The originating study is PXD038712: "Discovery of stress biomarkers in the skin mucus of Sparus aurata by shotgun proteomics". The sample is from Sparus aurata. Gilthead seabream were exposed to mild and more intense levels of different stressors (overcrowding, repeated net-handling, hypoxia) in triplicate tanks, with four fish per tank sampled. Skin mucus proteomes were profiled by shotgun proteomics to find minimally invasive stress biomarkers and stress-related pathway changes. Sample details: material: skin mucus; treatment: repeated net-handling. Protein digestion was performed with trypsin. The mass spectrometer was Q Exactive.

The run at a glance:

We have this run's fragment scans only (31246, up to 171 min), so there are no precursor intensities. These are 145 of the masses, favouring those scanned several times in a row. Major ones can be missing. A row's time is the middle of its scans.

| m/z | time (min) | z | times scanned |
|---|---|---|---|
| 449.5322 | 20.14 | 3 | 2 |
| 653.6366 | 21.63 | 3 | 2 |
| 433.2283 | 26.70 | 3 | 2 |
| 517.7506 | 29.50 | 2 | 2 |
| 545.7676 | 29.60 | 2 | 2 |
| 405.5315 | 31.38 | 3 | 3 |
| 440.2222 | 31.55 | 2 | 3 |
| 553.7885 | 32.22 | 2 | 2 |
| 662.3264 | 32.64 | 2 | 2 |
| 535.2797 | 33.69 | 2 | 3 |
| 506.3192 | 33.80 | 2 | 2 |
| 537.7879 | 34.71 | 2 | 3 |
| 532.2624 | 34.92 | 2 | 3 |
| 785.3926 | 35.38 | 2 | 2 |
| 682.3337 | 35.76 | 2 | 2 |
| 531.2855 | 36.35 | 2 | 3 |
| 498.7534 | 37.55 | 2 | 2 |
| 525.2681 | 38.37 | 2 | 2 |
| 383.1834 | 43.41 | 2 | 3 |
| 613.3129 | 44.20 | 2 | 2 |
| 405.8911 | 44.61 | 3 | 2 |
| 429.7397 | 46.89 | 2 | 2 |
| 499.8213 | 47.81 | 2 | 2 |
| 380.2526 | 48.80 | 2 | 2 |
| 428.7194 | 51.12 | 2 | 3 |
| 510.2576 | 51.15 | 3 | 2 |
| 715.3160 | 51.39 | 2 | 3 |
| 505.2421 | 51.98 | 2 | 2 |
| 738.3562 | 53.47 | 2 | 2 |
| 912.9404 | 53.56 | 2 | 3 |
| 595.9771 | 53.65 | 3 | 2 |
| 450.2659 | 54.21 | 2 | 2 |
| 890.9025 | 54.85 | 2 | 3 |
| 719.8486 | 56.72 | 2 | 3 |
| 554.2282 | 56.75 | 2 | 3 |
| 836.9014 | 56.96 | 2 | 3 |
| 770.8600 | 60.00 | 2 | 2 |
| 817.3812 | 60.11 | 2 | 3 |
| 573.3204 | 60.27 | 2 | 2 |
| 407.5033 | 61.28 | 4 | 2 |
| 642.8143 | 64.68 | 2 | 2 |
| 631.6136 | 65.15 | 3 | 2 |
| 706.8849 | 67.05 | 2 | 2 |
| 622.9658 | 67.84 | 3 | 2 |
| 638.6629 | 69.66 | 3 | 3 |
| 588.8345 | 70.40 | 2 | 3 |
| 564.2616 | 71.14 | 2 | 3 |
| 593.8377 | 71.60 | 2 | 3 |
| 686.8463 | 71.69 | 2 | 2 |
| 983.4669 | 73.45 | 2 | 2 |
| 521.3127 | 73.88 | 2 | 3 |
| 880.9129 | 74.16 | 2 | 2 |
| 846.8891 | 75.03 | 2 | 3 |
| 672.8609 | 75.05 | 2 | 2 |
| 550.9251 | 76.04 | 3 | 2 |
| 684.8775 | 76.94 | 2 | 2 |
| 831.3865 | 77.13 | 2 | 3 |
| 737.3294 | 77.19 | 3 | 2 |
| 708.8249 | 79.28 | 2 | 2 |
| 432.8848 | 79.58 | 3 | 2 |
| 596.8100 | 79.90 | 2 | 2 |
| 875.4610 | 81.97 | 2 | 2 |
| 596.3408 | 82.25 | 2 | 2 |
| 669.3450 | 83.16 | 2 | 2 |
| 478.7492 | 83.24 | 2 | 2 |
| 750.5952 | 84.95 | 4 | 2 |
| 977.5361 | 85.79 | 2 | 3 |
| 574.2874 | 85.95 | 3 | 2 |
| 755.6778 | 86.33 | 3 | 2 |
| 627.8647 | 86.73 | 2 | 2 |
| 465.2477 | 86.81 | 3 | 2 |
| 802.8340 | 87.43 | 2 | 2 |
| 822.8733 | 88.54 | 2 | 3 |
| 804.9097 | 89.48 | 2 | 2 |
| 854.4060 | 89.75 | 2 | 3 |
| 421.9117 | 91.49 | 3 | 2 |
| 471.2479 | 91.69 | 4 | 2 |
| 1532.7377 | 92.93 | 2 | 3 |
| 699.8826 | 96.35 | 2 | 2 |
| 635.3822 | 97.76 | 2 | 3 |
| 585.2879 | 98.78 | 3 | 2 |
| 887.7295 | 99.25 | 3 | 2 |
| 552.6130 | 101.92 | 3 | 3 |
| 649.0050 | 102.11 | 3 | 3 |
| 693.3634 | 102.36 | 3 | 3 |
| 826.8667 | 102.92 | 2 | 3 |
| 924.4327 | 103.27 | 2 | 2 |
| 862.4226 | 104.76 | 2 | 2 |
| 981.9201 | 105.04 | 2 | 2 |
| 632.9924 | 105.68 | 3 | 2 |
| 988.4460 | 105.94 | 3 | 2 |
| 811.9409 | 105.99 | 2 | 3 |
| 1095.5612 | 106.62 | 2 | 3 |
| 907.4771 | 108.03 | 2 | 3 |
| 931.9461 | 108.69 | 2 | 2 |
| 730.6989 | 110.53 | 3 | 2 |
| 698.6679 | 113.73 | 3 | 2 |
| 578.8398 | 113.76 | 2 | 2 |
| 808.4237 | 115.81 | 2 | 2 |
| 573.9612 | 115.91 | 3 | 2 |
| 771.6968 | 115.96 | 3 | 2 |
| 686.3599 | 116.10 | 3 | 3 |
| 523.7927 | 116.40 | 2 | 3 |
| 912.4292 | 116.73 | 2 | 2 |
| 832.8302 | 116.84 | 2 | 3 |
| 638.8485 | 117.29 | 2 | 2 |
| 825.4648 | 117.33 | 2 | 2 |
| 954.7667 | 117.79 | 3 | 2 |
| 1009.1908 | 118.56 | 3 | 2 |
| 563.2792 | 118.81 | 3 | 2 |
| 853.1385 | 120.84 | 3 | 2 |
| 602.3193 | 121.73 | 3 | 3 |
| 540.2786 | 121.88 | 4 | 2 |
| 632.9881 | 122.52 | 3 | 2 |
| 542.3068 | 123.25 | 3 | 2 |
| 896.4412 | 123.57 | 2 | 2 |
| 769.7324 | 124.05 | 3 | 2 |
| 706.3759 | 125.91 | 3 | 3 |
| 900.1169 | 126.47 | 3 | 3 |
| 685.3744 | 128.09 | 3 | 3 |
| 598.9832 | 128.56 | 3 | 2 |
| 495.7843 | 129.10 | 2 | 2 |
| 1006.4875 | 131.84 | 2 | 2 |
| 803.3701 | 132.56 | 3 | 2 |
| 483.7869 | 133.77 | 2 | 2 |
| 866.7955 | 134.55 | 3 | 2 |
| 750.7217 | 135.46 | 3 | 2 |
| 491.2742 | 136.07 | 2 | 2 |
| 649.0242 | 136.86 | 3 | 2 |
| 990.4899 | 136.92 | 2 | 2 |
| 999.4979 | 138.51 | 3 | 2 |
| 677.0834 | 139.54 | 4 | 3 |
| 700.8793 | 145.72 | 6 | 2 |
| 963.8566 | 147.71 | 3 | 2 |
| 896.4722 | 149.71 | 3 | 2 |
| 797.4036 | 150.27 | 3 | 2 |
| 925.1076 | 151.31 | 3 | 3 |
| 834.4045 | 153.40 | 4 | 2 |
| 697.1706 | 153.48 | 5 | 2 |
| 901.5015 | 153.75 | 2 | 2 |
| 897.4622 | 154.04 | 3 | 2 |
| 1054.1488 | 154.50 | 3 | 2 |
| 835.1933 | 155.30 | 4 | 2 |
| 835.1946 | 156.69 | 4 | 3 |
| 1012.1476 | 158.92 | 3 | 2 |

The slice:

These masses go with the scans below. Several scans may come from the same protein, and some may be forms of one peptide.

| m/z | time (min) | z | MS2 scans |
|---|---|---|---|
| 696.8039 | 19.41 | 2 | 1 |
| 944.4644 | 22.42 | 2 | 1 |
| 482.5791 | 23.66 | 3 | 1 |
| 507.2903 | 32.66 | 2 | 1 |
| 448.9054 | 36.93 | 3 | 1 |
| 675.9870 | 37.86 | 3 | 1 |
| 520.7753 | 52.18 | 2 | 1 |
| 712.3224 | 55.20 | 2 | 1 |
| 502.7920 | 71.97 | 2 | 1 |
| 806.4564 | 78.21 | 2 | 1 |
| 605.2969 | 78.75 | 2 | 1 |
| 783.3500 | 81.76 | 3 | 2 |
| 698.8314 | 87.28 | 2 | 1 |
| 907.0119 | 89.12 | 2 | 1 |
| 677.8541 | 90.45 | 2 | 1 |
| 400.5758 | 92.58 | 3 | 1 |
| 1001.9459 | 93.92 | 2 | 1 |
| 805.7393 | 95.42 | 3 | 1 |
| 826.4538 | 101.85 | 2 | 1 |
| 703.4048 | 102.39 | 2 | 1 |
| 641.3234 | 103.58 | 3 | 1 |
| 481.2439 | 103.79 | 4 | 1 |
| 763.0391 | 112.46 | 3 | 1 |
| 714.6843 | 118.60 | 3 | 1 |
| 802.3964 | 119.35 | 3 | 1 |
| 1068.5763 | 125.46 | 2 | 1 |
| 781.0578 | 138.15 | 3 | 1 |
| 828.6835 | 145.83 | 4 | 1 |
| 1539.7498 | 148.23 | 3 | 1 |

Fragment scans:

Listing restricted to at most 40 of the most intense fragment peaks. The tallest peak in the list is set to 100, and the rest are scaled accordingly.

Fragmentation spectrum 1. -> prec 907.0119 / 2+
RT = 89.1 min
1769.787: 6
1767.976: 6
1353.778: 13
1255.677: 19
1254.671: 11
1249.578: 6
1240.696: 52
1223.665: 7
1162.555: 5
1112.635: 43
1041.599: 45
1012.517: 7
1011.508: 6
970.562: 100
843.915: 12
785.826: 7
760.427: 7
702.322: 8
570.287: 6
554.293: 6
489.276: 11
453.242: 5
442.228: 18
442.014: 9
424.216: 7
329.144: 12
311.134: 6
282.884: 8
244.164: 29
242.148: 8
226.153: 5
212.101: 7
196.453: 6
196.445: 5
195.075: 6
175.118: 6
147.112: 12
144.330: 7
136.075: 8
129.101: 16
Best hit: ISTGTIQAAPITAVTVNR (probable)
Source protein: Intermediate filament protein ON3-like (LOC115585627, A0A671YCQ4)
Annotated peaks:
y1	175.118
IQ internal	242.148
b5-H2O	442.228
y4	489.276
y7	760.427
y9	970.562
y10	1041.599
y11	1112.635
y12-NH3	1223.665
y12	1240.696
y13	1353.778

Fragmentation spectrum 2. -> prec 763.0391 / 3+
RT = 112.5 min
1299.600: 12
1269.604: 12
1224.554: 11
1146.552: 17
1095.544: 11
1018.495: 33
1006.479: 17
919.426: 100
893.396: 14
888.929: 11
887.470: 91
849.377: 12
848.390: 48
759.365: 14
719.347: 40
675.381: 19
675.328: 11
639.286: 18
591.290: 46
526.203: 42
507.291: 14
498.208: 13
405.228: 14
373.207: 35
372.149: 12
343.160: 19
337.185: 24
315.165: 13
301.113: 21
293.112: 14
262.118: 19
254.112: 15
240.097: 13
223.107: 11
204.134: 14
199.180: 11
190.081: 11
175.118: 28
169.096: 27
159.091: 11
Best hit: SSPAPAPAGLYEQVAEQGEMVR (probable)
Source protein: Bifunctional glutamate/proline--tRNA ligase (EPRS1, A0A671YUF6)
Annotated peaks:
PA internal	169.096
y1	175.118
b3-H2O	254.112
YE internal	293.112
a4	315.165
PAPA internal	337.185
b4	343.160
y3	405.228
PAPAGL internal	507.291
y5	591.290
y6	719.347
y7	848.390
y16++	888.929
y8	919.426
y9	1018.495
y10	1146.552
b13	1269.604

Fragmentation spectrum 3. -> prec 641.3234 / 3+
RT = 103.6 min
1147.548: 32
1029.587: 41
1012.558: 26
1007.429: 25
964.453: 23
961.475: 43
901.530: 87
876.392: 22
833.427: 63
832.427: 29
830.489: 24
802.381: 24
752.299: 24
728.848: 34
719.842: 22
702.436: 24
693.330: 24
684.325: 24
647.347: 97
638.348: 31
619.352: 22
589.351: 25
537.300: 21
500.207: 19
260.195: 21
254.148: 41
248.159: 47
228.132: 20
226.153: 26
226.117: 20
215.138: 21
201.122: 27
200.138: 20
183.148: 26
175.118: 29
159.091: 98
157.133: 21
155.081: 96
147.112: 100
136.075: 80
Best hit: TREFLWQEGHTAFATK (confident)
Source protein: Bifunctional glutamate/proline--tRNA ligase (EPRS1, A0A671YUF6)
Annotated peaks:
y1	147.112
immonium W	159.091
y2	248.159
y5	537.300
a5	619.352
y6	638.348
b5	647.347
b11-H2O++	684.325
b11++	693.330
b12-H2O++	719.842
b12++	728.848
b13++	802.381
y8	832.427
b6	833.427
b7	961.475
b9	1147.548
Probably co-isolated: GPVQAQITDLIK (2+), giving b2 155.081, b3 254.148, y2 260.195, y5 589.351, y6 702.436, y7 830.489, y8 901.530, y9 1029.587

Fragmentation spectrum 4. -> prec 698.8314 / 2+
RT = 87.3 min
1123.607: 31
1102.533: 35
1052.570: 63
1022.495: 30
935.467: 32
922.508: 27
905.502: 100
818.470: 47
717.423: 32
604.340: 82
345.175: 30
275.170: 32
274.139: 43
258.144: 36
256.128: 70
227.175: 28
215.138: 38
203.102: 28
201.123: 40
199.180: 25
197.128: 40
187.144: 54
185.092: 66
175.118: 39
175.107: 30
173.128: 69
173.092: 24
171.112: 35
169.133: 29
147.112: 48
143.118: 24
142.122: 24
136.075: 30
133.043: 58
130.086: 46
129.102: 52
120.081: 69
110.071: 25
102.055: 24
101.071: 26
Best hit: LTC[Carbamidomethyl]SGMLEMVQK (probable)
Source protein: Complement C3-like (LOC115582832, A0A671XQY0)
Annotated peaks:
immonium Q	101.071
immonium E	102.055
y1-H2O	129.102
y1-NH3	130.086
immonium C(cam)	133.043
y1	147.112
a2	187.144
b2-H2O	197.128
b2	215.138
y2-NH3	258.144
y2	275.170
y8	935.467
y9	1022.495

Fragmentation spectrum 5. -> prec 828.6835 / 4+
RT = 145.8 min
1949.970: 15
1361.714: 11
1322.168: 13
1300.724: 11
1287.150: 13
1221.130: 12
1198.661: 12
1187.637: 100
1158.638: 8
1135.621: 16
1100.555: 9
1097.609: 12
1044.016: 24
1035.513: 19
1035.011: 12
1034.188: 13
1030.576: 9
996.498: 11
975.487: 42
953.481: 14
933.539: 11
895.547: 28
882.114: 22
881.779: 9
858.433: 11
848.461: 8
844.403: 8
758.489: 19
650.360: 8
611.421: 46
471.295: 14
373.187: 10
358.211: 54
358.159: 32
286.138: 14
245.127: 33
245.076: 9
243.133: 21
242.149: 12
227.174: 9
Best hit: VILEDVAMLQIHPDQFTYTSDHFPIIIR (probable)
Source protein: Bifunctional glutamate/proline--tRNA ligase (EPRS1, A0A671YUF6)
Annotated peaks:
DVA internal	286.138
LED internal	358.159
FPI internal	358.211
MLQ internal	373.187
FPII internal	471.295
y5	611.421
y6	758.489
y22+++	881.779
y22+++ iso1	882.114
y7	895.547
y16++	975.487
y17-H2O++	1035.011
y17-H2O++ iso1	1035.513
y17++	1044.016
y9	1097.609
y18++	1100.555
y10	1198.661
y20++	1221.130
y22++	1322.168
y11	1361.714
y16	1949.970

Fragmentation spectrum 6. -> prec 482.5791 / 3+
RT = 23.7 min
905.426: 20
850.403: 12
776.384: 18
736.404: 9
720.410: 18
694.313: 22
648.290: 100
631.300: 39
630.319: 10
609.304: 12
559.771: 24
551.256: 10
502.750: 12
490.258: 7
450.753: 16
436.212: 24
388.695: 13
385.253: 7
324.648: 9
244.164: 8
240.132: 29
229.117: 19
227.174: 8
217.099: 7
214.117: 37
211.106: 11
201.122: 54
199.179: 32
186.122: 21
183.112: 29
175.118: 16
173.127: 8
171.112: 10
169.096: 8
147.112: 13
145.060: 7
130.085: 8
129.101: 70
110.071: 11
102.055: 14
Best hit: EVVNVEKPDSSSR (confident)
Source protein: TBC1 domain family member 8B (TBC1D8B, A0A671WVB4)
Annotated peaks:
a1	102.055
y1	175.118
VN-CO internal	186.122
a2	201.122
b2-H2O	211.106
VN internal	214.117
b2	229.117
y6++	324.648
y7++	388.695
y4	436.212
y9++	502.750
y10-NH3++	551.256
y10++	559.771
y11++	609.304
y6	648.290
y7	776.384
y8	905.426

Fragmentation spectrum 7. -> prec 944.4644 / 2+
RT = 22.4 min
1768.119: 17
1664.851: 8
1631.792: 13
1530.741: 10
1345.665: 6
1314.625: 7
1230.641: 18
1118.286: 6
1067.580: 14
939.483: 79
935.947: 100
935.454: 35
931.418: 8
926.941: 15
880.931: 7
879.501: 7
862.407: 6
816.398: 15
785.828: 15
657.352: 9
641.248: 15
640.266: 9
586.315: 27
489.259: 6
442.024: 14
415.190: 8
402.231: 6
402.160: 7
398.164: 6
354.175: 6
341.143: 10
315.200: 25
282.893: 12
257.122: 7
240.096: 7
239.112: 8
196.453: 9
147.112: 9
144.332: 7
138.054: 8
Best hit: QQTGQDYKPGQAPSSPAK (confident)
Source protein: Bifunctional glutamate/proline--tRNA ligase (EPRS1, A0A671YUF6)
Annotated peaks:
y1	147.112
b2-H2O	239.112
b2-NH3	240.096
b2	257.122
y3	315.200
b3-NH3	341.143
PGQA internal	354.175
b4-NH3	398.164
TGQD internal	402.160
y4	402.231
b4	415.190
y5	489.259
y6	586.315
b6-H2O	640.266
b6-NH3	641.248
y7	657.352
y16++	816.398
b17-H2O++	862.407
b8-H2O	931.418
precursor-H2O++	935.454
precursor-NH3++	935.947
y10	939.483
y11	1067.580
y12	1230.641
y13	1345.665
y15	1530.741
y16	1631.792

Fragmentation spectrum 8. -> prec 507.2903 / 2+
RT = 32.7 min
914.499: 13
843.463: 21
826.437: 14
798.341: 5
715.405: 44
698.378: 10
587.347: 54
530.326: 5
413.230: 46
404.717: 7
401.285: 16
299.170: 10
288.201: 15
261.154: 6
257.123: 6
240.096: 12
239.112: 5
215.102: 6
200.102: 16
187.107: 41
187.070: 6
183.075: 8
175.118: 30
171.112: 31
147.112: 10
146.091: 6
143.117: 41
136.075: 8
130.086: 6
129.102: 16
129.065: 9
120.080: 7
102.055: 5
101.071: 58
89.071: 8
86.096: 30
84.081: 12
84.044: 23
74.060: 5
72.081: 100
Best hit: VAQQGELLR (confident)
Source protein: Bifunctional glutamate/proline--tRNA ligase (EPRS1, A0A671YUF6)
Annotated peaks:
immonium V	72.081
immonium E-H2O	84.044
immonium L/I	86.096
immonium Q	101.071
immonium E	102.055
a2	143.117
b2	171.112
y1	175.118
GE internal	187.070
AQ internal	200.102
QQ internal	257.123
y2	288.201
b3	299.170
y3	401.285
y7-H2O++	413.230
y4	530.326
y5	587.347
y6-NH3	698.378
y6	715.405
y7-NH3	826.437
y7	843.463
y8	914.499

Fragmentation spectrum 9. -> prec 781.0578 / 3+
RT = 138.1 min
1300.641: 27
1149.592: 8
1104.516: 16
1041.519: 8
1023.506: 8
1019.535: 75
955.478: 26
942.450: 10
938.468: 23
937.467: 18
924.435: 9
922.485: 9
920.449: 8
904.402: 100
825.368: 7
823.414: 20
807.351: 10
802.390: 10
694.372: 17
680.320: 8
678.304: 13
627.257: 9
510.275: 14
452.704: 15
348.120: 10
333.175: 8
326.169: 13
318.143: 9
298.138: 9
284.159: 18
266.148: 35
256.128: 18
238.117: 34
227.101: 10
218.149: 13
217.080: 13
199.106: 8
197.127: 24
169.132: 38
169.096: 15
Best hit: YTALSGSYVVPVSIPEAAEEMK (probable)
Source protein: Bifunctional glutamate/proline--tRNA ligase (EPRS1, A0A671YUF6)
Annotated peaks:
PVS-H2O internal	266.148
PVS internal	284.159
PEA internal	298.138
b3-H2O	318.143
y8++	452.704
PEAAEE internal	627.257
y6	678.304
b7	680.320
y7	807.351
b8-H2O	825.368
y8	904.402
b9-H2O	924.435
b9	942.450
b10-H2O	1023.506
b10	1041.519
y10	1104.516
y12	1300.641
Probably co-isolated: ASGPGLNTTGVPASLPVEFTIDAK (3+), giving y2 218.149, y3 333.175, y6 694.372, y7 823.414, y8 922.485, b11 955.478, y9 1019.535

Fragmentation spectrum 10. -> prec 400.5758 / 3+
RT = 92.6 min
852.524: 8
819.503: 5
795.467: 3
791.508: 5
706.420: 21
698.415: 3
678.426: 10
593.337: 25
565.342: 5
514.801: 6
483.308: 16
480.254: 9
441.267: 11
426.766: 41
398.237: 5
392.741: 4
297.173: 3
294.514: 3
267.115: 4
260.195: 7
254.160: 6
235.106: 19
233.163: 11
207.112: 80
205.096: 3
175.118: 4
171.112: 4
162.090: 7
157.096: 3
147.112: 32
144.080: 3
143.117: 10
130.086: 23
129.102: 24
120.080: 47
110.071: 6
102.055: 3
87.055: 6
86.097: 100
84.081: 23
Best hit: SFIPRPELLK (probable)
Source protein: Tripartite motif-containing protein 16-like (A0A671V056)
Annotated peaks:
immonium K-NH3	84.081
immonium L/I	86.097
immonium E	102.055
immonium F	120.080
y1-H2O	129.102
y1-NH3	130.086
y1	147.112
a2	207.112
b2	235.106
PR internal	254.160
y2	260.195
y7++	426.766
PRPE internal	480.254
y8++	483.308
PRPEL internal	593.337
PRPELL internal	706.420
y7	852.524

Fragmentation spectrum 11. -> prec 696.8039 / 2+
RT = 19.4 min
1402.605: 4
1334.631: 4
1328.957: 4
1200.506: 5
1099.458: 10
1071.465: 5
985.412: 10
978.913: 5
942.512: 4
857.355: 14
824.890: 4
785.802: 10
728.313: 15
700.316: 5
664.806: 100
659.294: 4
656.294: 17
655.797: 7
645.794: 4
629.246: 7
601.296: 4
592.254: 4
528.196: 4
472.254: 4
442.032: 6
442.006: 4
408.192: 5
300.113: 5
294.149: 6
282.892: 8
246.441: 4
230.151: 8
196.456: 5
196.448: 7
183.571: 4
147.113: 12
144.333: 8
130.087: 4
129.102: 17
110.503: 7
Best hit: C[Pyro-carbamidomethyl]RNNTVEQNM[Oxidation]K (likely)
Source protein: Bifunctional glutamate/proline--tRNA ligase (EPRS1, A0A671YUF6), if the peptide is right
Annotated peaks:
y1-H2O	129.102
y1-NH3	130.087
y1	147.113
y2-CH4SO	230.151
y2	294.149
b2	300.113
y3	408.192
y4-CH4SO	472.254
b4	528.196
y5-CH4SO	601.296
b5	629.246
precursor-CH4SO++	664.806
a6	700.316
b6	728.313
b7	857.355
b8	985.412
a9	1071.465
b9	1099.458

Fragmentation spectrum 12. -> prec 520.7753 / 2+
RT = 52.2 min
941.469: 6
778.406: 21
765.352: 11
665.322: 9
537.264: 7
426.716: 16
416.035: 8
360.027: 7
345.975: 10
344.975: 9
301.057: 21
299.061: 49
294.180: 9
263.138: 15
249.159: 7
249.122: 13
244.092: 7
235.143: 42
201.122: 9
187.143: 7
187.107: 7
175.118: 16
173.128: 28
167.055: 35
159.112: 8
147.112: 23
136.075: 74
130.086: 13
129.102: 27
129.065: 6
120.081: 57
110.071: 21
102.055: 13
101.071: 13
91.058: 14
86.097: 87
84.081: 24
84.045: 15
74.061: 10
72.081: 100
Best hit: VYIQNEFK (confident)
Source protein: Leucine rich pentatricopeptide repeat containing (LRPPRC, A0A671YBL8)
Annotated peaks:
immonium V	72.081
immonium E-H2O	84.045
immonium K-NH3	84.081
immonium L/I	86.097
immonium Q	101.071
immonium E	102.055
immonium F	120.081
y1-H2O	129.102
y1-NH3	130.086
immonium Y	136.075
y1	147.112
a2	235.143
NE internal	244.092
b2	263.138
y2	294.180
y4	537.264
y5	665.322
y6	778.406
y7	941.469

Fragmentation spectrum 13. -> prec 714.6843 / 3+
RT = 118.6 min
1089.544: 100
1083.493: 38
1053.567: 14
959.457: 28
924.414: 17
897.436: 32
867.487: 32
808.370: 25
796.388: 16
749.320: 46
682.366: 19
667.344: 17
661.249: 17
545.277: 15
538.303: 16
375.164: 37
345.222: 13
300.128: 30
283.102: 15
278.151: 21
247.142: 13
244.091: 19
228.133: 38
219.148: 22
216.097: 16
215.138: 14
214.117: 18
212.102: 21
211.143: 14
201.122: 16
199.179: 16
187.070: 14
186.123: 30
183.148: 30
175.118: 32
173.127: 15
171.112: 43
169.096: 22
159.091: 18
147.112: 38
Best hit: TNMLLHLDGSTPIC[Carbamidomethyl]EDIGR (probable)
Source protein: Mitochondrial-processing peptidase subunit beta (PMPCB, A0A671YKV3)
Annotated peaks:
y1	175.118
b2	216.097
y3	345.222
y6++	375.164
y6	749.320
y8	959.457
Probably co-isolated: NGQLAATMDSAGETEEFIMK (3+), giving y1 147.112, y2 278.151, b3 300.128, y4 538.303, y5 667.344, y6 796.388, y7 897.436, y9 1083.493

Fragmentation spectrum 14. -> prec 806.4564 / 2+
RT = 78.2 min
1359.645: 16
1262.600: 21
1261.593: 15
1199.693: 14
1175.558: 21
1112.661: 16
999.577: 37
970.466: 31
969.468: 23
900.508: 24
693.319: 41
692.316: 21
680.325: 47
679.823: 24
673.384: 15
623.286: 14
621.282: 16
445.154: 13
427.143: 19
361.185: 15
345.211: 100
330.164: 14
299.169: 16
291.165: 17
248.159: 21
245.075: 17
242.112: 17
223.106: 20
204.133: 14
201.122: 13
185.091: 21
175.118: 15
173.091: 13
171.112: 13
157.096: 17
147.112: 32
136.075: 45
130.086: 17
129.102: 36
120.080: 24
Best hit: LGQNSIVNIQTVPTK (confident)
Source protein: Intermediate filament protein ON3-like (LOC115585627, A0A671YCQ4)
Annotated peaks:
y1-H2O	129.102
y1-NH3	130.086
y1	147.112
b2	171.112
y2	248.159
b3	299.169
y3	345.211
y6	673.384
y8	900.508
y9	999.577
y10	1112.661
y11	1199.693

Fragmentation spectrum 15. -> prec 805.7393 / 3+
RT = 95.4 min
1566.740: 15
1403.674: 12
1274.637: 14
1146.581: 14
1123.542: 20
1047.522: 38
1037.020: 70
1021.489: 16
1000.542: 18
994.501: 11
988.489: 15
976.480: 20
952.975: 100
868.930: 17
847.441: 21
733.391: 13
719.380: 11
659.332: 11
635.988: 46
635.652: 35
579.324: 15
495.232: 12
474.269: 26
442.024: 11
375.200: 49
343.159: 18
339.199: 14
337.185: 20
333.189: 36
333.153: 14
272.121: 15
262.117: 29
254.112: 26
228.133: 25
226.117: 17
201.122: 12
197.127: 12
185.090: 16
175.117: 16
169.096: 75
Relative to scan 2, this peptide measures about 128.10 Da heavier. The peaks in common include scan 2's b4. Moved by the same mass: that scan's y5 to 719.380 (y6 here), y6 to 847.441 (y7 here), y7 to 976.480 (y8 here), y8 to 1047.522 (y9 here), y9 to 1146.581 (y10 here).
Best hit: SSPAPAPAGLYEQVAEQGEMVRK (confident)
Source protein: Bifunctional glutamate/proline--tRNA ligase (EPRS1, A0A671YUF6)
Annotated peaks:
PA internal	169.096
SP internal	185.090
PAG internal	226.117
QV internal	228.133
b3-H2O	254.112
b3	272.121
PAPA internal	337.185
PAGL internal	339.199
b4	343.159
y6	719.380
y7	847.441
y15++	868.930
y17++	952.975
y8	976.480
y18++	988.489
b11-H2O	994.501
y19++	1037.020
y9	1047.522
b12-H2O	1123.542
y10	1146.581
y11	1274.637
y12	1403.674
y13	1566.740

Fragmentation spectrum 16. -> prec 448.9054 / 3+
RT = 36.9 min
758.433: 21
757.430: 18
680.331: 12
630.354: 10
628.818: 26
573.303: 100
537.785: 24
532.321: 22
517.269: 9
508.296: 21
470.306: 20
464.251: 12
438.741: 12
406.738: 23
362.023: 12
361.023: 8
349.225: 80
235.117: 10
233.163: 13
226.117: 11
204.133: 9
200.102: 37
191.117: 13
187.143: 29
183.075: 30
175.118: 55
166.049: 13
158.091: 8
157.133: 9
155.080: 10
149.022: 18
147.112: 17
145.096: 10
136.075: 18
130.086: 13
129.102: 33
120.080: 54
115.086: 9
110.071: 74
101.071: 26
Best hit: AQAFDDARPVVR (confident)
Source protein: Complement C3-like (LOC115582832, A0A671XQY0)
Annotated peaks:
immonium Q	101.071
immonium F	120.080
y1-NH3	158.091
y1	175.118
b2-NH3	183.075
b2	200.102
y6++	349.225
y7++	406.738
y8++	464.251
y4	470.306
y9++	537.785
y10++	573.303
y11-NH3++	628.818

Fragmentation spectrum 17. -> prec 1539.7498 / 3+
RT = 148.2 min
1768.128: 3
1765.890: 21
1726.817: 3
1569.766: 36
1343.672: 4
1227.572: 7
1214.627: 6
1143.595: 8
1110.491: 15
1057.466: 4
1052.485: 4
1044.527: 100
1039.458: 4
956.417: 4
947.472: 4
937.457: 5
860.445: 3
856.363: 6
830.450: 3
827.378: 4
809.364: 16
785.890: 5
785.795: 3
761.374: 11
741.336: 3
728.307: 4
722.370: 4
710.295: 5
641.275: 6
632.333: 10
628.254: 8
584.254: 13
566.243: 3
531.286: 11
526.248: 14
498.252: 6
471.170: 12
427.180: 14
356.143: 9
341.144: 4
Best hit: no peptide assigned

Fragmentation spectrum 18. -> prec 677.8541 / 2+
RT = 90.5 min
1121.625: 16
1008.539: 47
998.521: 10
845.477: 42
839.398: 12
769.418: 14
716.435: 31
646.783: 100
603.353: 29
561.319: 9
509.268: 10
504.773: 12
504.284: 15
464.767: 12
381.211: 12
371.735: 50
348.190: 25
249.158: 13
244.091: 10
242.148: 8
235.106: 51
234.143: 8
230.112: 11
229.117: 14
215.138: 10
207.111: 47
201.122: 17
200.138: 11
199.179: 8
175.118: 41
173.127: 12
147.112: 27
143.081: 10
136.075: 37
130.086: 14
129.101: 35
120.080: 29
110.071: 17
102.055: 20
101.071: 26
Best hit: IDQTQFIQFSK (confident)
Source protein: TBC1 domain family member 8B (TBC1D8B, A0A671WVB4)
Annotated peaks:
immonium Q	101.071
immonium F	120.080
y1-H2O	129.101
y1-NH3	130.086
y1	147.112
a2	201.122
b2	229.117
y2	234.143
y3	381.211
y4	509.268
y6	769.418
y8	998.521

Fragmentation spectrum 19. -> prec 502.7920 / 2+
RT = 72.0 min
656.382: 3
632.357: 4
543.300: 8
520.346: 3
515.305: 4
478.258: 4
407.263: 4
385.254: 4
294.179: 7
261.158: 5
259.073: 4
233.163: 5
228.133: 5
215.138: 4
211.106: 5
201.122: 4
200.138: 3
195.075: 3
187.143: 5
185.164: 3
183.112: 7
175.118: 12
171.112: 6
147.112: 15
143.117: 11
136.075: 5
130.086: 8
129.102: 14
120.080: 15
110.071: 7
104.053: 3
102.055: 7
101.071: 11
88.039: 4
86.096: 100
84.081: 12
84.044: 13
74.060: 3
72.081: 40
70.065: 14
Best hit: LNQEILFK (confident)
Source protein: Complement C3-like (LOC115582832, A0A671XQY0)
Annotated peaks:
immonium E-H2O	84.044
immonium K-NH3	84.081
immonium L/I	86.096
immonium Q	101.071
immonium E	102.055
immonium F	120.080
y1-H2O	129.102
y1-NH3	130.086
y1	147.112
a2	200.138
b2-NH3	211.106
b2	228.133
LF-CO internal	233.163
LF internal	261.158
y2	294.179
y3	407.263
y4	520.346
y5-NH3	632.357

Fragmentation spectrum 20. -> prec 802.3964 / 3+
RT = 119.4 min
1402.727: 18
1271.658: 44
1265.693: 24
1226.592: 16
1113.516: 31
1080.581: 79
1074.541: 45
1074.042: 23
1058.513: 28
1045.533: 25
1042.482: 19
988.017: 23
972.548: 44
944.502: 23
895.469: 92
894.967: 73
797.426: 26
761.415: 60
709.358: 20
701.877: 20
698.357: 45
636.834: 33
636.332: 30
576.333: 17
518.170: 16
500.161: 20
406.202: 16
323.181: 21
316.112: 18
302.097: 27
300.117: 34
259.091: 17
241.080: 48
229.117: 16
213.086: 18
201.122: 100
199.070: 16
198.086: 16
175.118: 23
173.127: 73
Best hit: [Acetyl]-SEGDSVGESIHGKPSVVGAFFTR (confident)
Source protein: Protein RER1 (RER1, A0A671XCX7)
Annotated peaks:
y1	175.118
b2-H2O	241.080
b2	259.091
EGD internal	302.097
b3	316.112
HGK internal	323.181
y3-NH3	406.202
b5-H2O	500.161
b5	518.170
y6	698.357
y13++	701.877
y7	797.426
y17++	894.967
y17++ iso1	895.469
y18++	944.502
y19++	988.017
y20++	1045.533
y21++	1074.042
y21++ iso1	1074.541
y10	1080.581
y12	1265.693

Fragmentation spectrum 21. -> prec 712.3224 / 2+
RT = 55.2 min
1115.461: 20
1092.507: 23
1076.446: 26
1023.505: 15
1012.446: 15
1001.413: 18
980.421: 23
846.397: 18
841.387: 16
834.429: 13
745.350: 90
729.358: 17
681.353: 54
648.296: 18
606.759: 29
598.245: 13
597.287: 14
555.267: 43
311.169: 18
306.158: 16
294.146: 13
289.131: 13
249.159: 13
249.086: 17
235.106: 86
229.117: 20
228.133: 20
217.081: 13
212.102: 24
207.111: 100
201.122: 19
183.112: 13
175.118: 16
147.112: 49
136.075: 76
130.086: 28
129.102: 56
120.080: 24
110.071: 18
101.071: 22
Best hit: AYIDDTPPEQM[Oxidation]K (confident)
Source protein: Bifunctional glutamate/proline--tRNA ligase (EPRS1, A0A671YUF6)
Annotated peaks:
immonium Q	101.071
y1-H2O	129.102
y1-NH3	130.086
immonium Y	136.075
y1	147.112
ID-CO internal	201.122
a2	207.111
DT internal	217.081
ID internal	229.117
b2	235.106
y2	294.146
y5	648.296
y6-CH4SO	681.353
y6	745.350
y7	846.397
y9-CH4SO	1012.446
y9	1076.446

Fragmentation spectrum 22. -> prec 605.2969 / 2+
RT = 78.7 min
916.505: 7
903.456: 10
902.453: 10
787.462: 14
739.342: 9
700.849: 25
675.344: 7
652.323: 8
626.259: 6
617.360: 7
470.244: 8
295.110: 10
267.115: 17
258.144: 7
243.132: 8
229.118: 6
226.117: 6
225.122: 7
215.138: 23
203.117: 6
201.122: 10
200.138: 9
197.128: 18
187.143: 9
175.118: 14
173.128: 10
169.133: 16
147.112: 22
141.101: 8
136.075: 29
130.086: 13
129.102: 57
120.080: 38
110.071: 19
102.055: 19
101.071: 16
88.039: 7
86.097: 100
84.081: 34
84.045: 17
Best hit: ELEVLM[Oxidation]MSNK (possible) or ELEVLMM[Oxidation]SNK (possible)
Source protein: 60S ribosomal protein L32 (rpl32, A0A671Y5Y9)
Annotated peaks (best match):
immonium E-H2O	84.045
immonium K-NH3	84.081
immonium L/I	86.097
a1	102.055
y1-H2O	129.102
y1-NH3	130.086
y1	147.112
a2	215.138
b2-H2O	225.122
b2	243.132
y5	626.259
y6	739.342
y8-CH4SO	903.456

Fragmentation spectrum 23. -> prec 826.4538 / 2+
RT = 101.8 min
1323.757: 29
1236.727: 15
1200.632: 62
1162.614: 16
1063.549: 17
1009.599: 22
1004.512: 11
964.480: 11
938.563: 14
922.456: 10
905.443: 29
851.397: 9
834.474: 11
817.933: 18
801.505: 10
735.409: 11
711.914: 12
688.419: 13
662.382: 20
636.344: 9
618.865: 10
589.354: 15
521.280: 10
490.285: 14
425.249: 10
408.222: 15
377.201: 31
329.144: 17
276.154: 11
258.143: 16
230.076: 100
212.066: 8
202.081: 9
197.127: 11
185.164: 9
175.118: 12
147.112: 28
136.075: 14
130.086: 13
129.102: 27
Best hit: DNVSGGIAHLVVITEK (confident)
Source protein: proteasome endopeptidase complex (psmb12, A0A671XGN4)
Annotated peaks:
y1-H2O	129.102
y1-NH3	130.086
y1	147.112
a2	202.081
b2-H2O	212.066
b2	230.076
y2-H2O	258.143
y2	276.154
b3	329.144
y3	377.201
y4	490.285
y5	589.354
y12++	618.865
y13++	662.382
y6	688.419
y14++	711.914
y7	801.505
precursor-NH3++	817.933
b9	851.397
y8	938.563
b10	964.480
y9	1009.599
b11	1063.549
b12	1162.614
y12	1236.727
y13	1323.757

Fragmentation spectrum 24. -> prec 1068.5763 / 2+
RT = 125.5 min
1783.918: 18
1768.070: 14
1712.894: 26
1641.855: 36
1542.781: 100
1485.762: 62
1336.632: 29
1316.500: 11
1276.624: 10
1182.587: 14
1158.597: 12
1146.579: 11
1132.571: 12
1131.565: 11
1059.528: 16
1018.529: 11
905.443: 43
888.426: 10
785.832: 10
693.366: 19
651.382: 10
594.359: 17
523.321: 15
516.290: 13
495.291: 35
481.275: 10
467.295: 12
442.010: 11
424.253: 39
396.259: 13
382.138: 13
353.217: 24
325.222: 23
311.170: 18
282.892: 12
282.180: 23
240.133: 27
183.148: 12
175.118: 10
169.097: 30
Best hit: APAIAAVGPIEQLPDYNQIR (confident)
Source protein: Mitochondrial-processing peptidase subunit beta (PMPCB, A0A671YKV3)
Annotated peaks:
b2	169.097
y1	175.118
b3	240.133
PAI internal	282.180
a4	325.222
b4	353.217
a5	396.259
b5	424.253
a6	467.295
b6	495.291
PAIAAV internal	523.321
b7	594.359
b8	651.382
y5	693.366
y7-NH3	888.426
y7	905.443
y8	1018.529
y9	1146.579
y12	1485.762
y13	1542.781
y14	1641.855
y15	1712.894
y16	1783.918

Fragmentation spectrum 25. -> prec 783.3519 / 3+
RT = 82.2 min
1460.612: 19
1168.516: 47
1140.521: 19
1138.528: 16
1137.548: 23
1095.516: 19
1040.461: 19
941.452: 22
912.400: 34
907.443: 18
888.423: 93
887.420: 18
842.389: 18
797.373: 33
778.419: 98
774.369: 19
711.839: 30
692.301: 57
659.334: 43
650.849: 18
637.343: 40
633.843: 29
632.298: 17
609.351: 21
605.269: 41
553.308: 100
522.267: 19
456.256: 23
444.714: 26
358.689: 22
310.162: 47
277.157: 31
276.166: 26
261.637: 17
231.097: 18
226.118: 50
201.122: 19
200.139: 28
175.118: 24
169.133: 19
Best hit: RGFYIC[Carbamidomethyl]DQQYEPVSPNSC[Carbamidomethyl]K (probable)
Source protein: Bifunctional glutamate/proline--tRNA ligase (EPRS1, A0A671YUF6)
Annotated peaks:
y8++	444.714
y5	605.269
a5	609.351
b5	637.343
y6	692.301
b6	797.373
y8	888.423
b7	912.400
b8	1040.461
a9	1140.521
b9	1168.516
b11	1460.612

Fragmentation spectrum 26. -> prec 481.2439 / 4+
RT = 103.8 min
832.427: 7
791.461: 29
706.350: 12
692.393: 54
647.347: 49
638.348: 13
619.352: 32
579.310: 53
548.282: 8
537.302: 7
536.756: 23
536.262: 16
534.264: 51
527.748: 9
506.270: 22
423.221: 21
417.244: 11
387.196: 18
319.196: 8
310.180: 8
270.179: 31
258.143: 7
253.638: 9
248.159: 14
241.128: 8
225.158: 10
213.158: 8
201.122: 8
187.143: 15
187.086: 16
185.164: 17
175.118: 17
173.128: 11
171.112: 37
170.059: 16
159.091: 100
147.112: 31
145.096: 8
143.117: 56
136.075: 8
The same neutral mass as scan 3, at another charge and at about the same time. Recurring here: that scan's b5, y1, y2, y5, y6 and y8.
Best hit: TREFLWQEGHTAFATK (confident)
Source protein: Bifunctional glutamate/proline--tRNA ligase (EPRS1, A0A671YUF6)
Annotated peaks:
y1	147.112
immonium W	159.091
b2-NH3	241.128
y2	248.159
y3	319.196
b3	387.196
a4	506.270
b4	534.264
y10-H2O++	536.262
b8-H2O++	536.756
y5	537.302
a5	619.352
y6	638.348
b5	647.347
y8	832.427

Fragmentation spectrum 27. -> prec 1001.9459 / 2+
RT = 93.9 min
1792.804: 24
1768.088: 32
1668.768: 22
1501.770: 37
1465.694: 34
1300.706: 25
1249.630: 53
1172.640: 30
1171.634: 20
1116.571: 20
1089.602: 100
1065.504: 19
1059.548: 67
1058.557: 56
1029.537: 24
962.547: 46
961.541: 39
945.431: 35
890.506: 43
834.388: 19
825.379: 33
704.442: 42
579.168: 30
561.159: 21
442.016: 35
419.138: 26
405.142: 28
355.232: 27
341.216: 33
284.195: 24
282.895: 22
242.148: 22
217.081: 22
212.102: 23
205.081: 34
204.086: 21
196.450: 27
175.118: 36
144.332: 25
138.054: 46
Best hit: LGLAVIHGEAQC[Carbamidomethyl]SESDMAD (confident)
Source protein: Phosphoribosyl pyrophosphate synthetase associated protein 1 (PRPSAP1, A0A671YLQ3)
Annotated peaks:
y2	205.081
GLA internal	242.148
b3	284.195
GLAV internal	341.216
b4	355.232
SDMA internal	405.142
SESD internal	419.138
b7	704.442
b16-H2O++	825.379
b16++	834.388
b9	890.506
b10	961.541
b10 iso1	962.547
b11	1089.602
b12	1249.630
b14	1465.694

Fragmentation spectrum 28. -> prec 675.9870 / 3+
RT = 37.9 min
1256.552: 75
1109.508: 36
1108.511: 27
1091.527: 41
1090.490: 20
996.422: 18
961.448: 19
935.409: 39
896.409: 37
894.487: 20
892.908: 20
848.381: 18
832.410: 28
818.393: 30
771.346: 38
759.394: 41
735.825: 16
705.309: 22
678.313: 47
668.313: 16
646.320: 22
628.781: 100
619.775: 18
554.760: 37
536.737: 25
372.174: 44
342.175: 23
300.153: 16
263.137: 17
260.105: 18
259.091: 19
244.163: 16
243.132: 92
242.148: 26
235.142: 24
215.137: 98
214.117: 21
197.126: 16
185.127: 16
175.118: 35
Best hit: IEEIADVPSHSSDQAASNR (confident)
Source protein: RNA polymerase II-associated protein 3 (rpap3, A0A671YLI3)
Annotated peaks:
y1	175.118
IA internal	185.127
VP internal	197.126
a2	215.137
b2	243.132
EE internal	259.091
IAD internal	300.153
b3	372.174
y10++	536.737
y12-H2O++	619.775
y12++	628.781
y6	646.320
y13++	678.313
y14++	735.825
y15++	771.346
y8	848.381
y9	935.409
b10	1091.527
y12	1256.552

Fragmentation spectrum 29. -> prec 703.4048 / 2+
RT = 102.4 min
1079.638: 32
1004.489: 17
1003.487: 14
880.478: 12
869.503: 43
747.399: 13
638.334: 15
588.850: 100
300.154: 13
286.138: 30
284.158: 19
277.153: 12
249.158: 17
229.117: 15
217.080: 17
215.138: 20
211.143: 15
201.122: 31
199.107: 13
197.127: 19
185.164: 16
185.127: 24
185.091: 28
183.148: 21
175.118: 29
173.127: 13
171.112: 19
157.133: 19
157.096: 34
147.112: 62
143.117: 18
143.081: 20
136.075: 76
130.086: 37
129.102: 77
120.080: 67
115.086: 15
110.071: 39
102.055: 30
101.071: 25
Best hit: AASPPLPDNILAVK (probable)
Source protein: a variant or close relative of Tripartite motif containing 35-13 (A0A671XWG1)
Annotated peaks:
a2	115.086
y1-H2O	129.102
y1-NH3	130.086
b2	143.081
y1	147.112
y11++	588.850
y8	869.503
y10	1079.638

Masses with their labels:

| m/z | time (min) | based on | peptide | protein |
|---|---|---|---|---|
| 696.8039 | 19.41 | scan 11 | C[Pyro-carbamidomethyl]RNNTVEQNM[Oxidation]K (uncertain) | EPRS1, if the peptide is right |
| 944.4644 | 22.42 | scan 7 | QQTGQDYKPGQAPSSPAK | EPRS1 |
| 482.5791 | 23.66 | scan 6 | EVVNVEKPDSSSR | TBC1D8B |
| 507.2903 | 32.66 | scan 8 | VAQQGELLR | EPRS1 |
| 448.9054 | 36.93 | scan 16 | AQAFDDARPVVR | Complement C3-like (A0A671XQY0) |
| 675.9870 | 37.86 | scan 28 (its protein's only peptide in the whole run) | IEEIADVPSHSSDQAASNR | rpap3 (rests on one peptide) |
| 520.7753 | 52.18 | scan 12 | VYIQNEFK | LRPPRC |
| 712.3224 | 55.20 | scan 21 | AYIDDTPPEQM[Oxidation]K | EPRS1 |
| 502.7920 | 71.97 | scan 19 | LNQEILFK | Complement C3-like (A0A671XQY0) |
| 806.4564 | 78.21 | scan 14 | LGQNSIVNIQTVPTK | Intermediate filament protein ON3-like (A0A671YCQ4) |
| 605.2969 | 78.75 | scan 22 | ELEVLM[Oxidation]MSNK (site uncertain) | rpl32 |
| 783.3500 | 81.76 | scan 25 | RGFYIC[Carbamidomethyl]DQQYEPVSPNSC[Carbamidomethyl]K | EPRS1 |
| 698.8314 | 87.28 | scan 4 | LTC[Carbamidomethyl]SGMLEMVQK | Complement C3-like (A0A671XQY0) |
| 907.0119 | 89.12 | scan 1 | ISTGTIQAAPITAVTVNR | Intermediate filament protein ON3-like (A0A671YCQ4) |
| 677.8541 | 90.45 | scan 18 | IDQTQFIQFSK | TBC1D8B |
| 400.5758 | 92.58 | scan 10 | SFIPRPELLK | Tripartite motif-containing protein 16-like (A0A671V056) |
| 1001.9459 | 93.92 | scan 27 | LGLAVIHGEAQC[Carbamidomethyl]SESDMAD | PRPSAP1 |
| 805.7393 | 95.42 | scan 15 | SSPAPAPAGLYEQVAEQGEMVRK | EPRS1 |
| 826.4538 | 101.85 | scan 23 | DNVSGGIAHLVVITEK | psmb12 |
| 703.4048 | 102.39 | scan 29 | AASPPLPDNILAVK | a variant or close relative of Tripartite motif containing 35-13 (A0A671XWG1) |
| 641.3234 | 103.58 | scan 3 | TREFLWQEGHTAFATK | EPRS1 |
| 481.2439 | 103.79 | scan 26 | TREFLWQEGHTAFATK | EPRS1 |
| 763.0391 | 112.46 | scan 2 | SSPAPAPAGLYEQVAEQGEMVR | EPRS1 |
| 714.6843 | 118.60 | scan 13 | TNMLLHLDGSTPIC[Carbamidomethyl]EDIGR | PMPCB |
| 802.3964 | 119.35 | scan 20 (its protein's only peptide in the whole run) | [Acetyl]-SEGDSVGESIHGKPSVVGAFFTR | RER1 (rests on one peptide) |
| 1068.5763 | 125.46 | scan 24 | APAIAAVGPIEQLPDYNQIR | PMPCB |
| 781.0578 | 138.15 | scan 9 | YTALSGSYVVPVSIPEAAEEMK | EPRS1 |
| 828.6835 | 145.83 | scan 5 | VILEDVAMLQIHPDQFTYTSDHFPIIIR | EPRS1 |
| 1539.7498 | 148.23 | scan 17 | no label | - |

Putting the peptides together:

- Scans 1 and 14: 2 peptides of Intermediate filament protein ON3-like (LOC115585627, A0A671YCQ4). These scans cover residues 33-50 and 382-396 of its 424 residues.
- Scans 2, 3, 5, 7, 8, 9, 15, 21, 25 and 26: 9 peptides of Bifunctional glutamate/proline--tRNA ligase (EPRS1, A0A671YUF6). These scans cover residues 249-276, 287-298, 512-533, 680-698, 836-844, 983-1005, 1032-1049 and 1327-1342 of its 1675 residues. Scan 11 may belong here too.
- Scans 4, 16 and 19: 3 peptides of Complement C3-like (LOC115582832, A0A671XQY0). These scans cover residues 1192-1199, 1231-1242 and 1632-1643 of its 1651 residues.
- Scans 6 and 18: 2 peptides of TBC1 domain family member 8B (TBC1D8B, A0A671WVB4). These scans cover residues 344-356 and 990-1000 of its 1145 residues.
- Scans 13 and 24: 2 peptides of Mitochondrial-processing peptidase subunit beta (PMPCB, A0A671YKV3). These scans cover residues 420-438 and 476-495 of its 503 residues.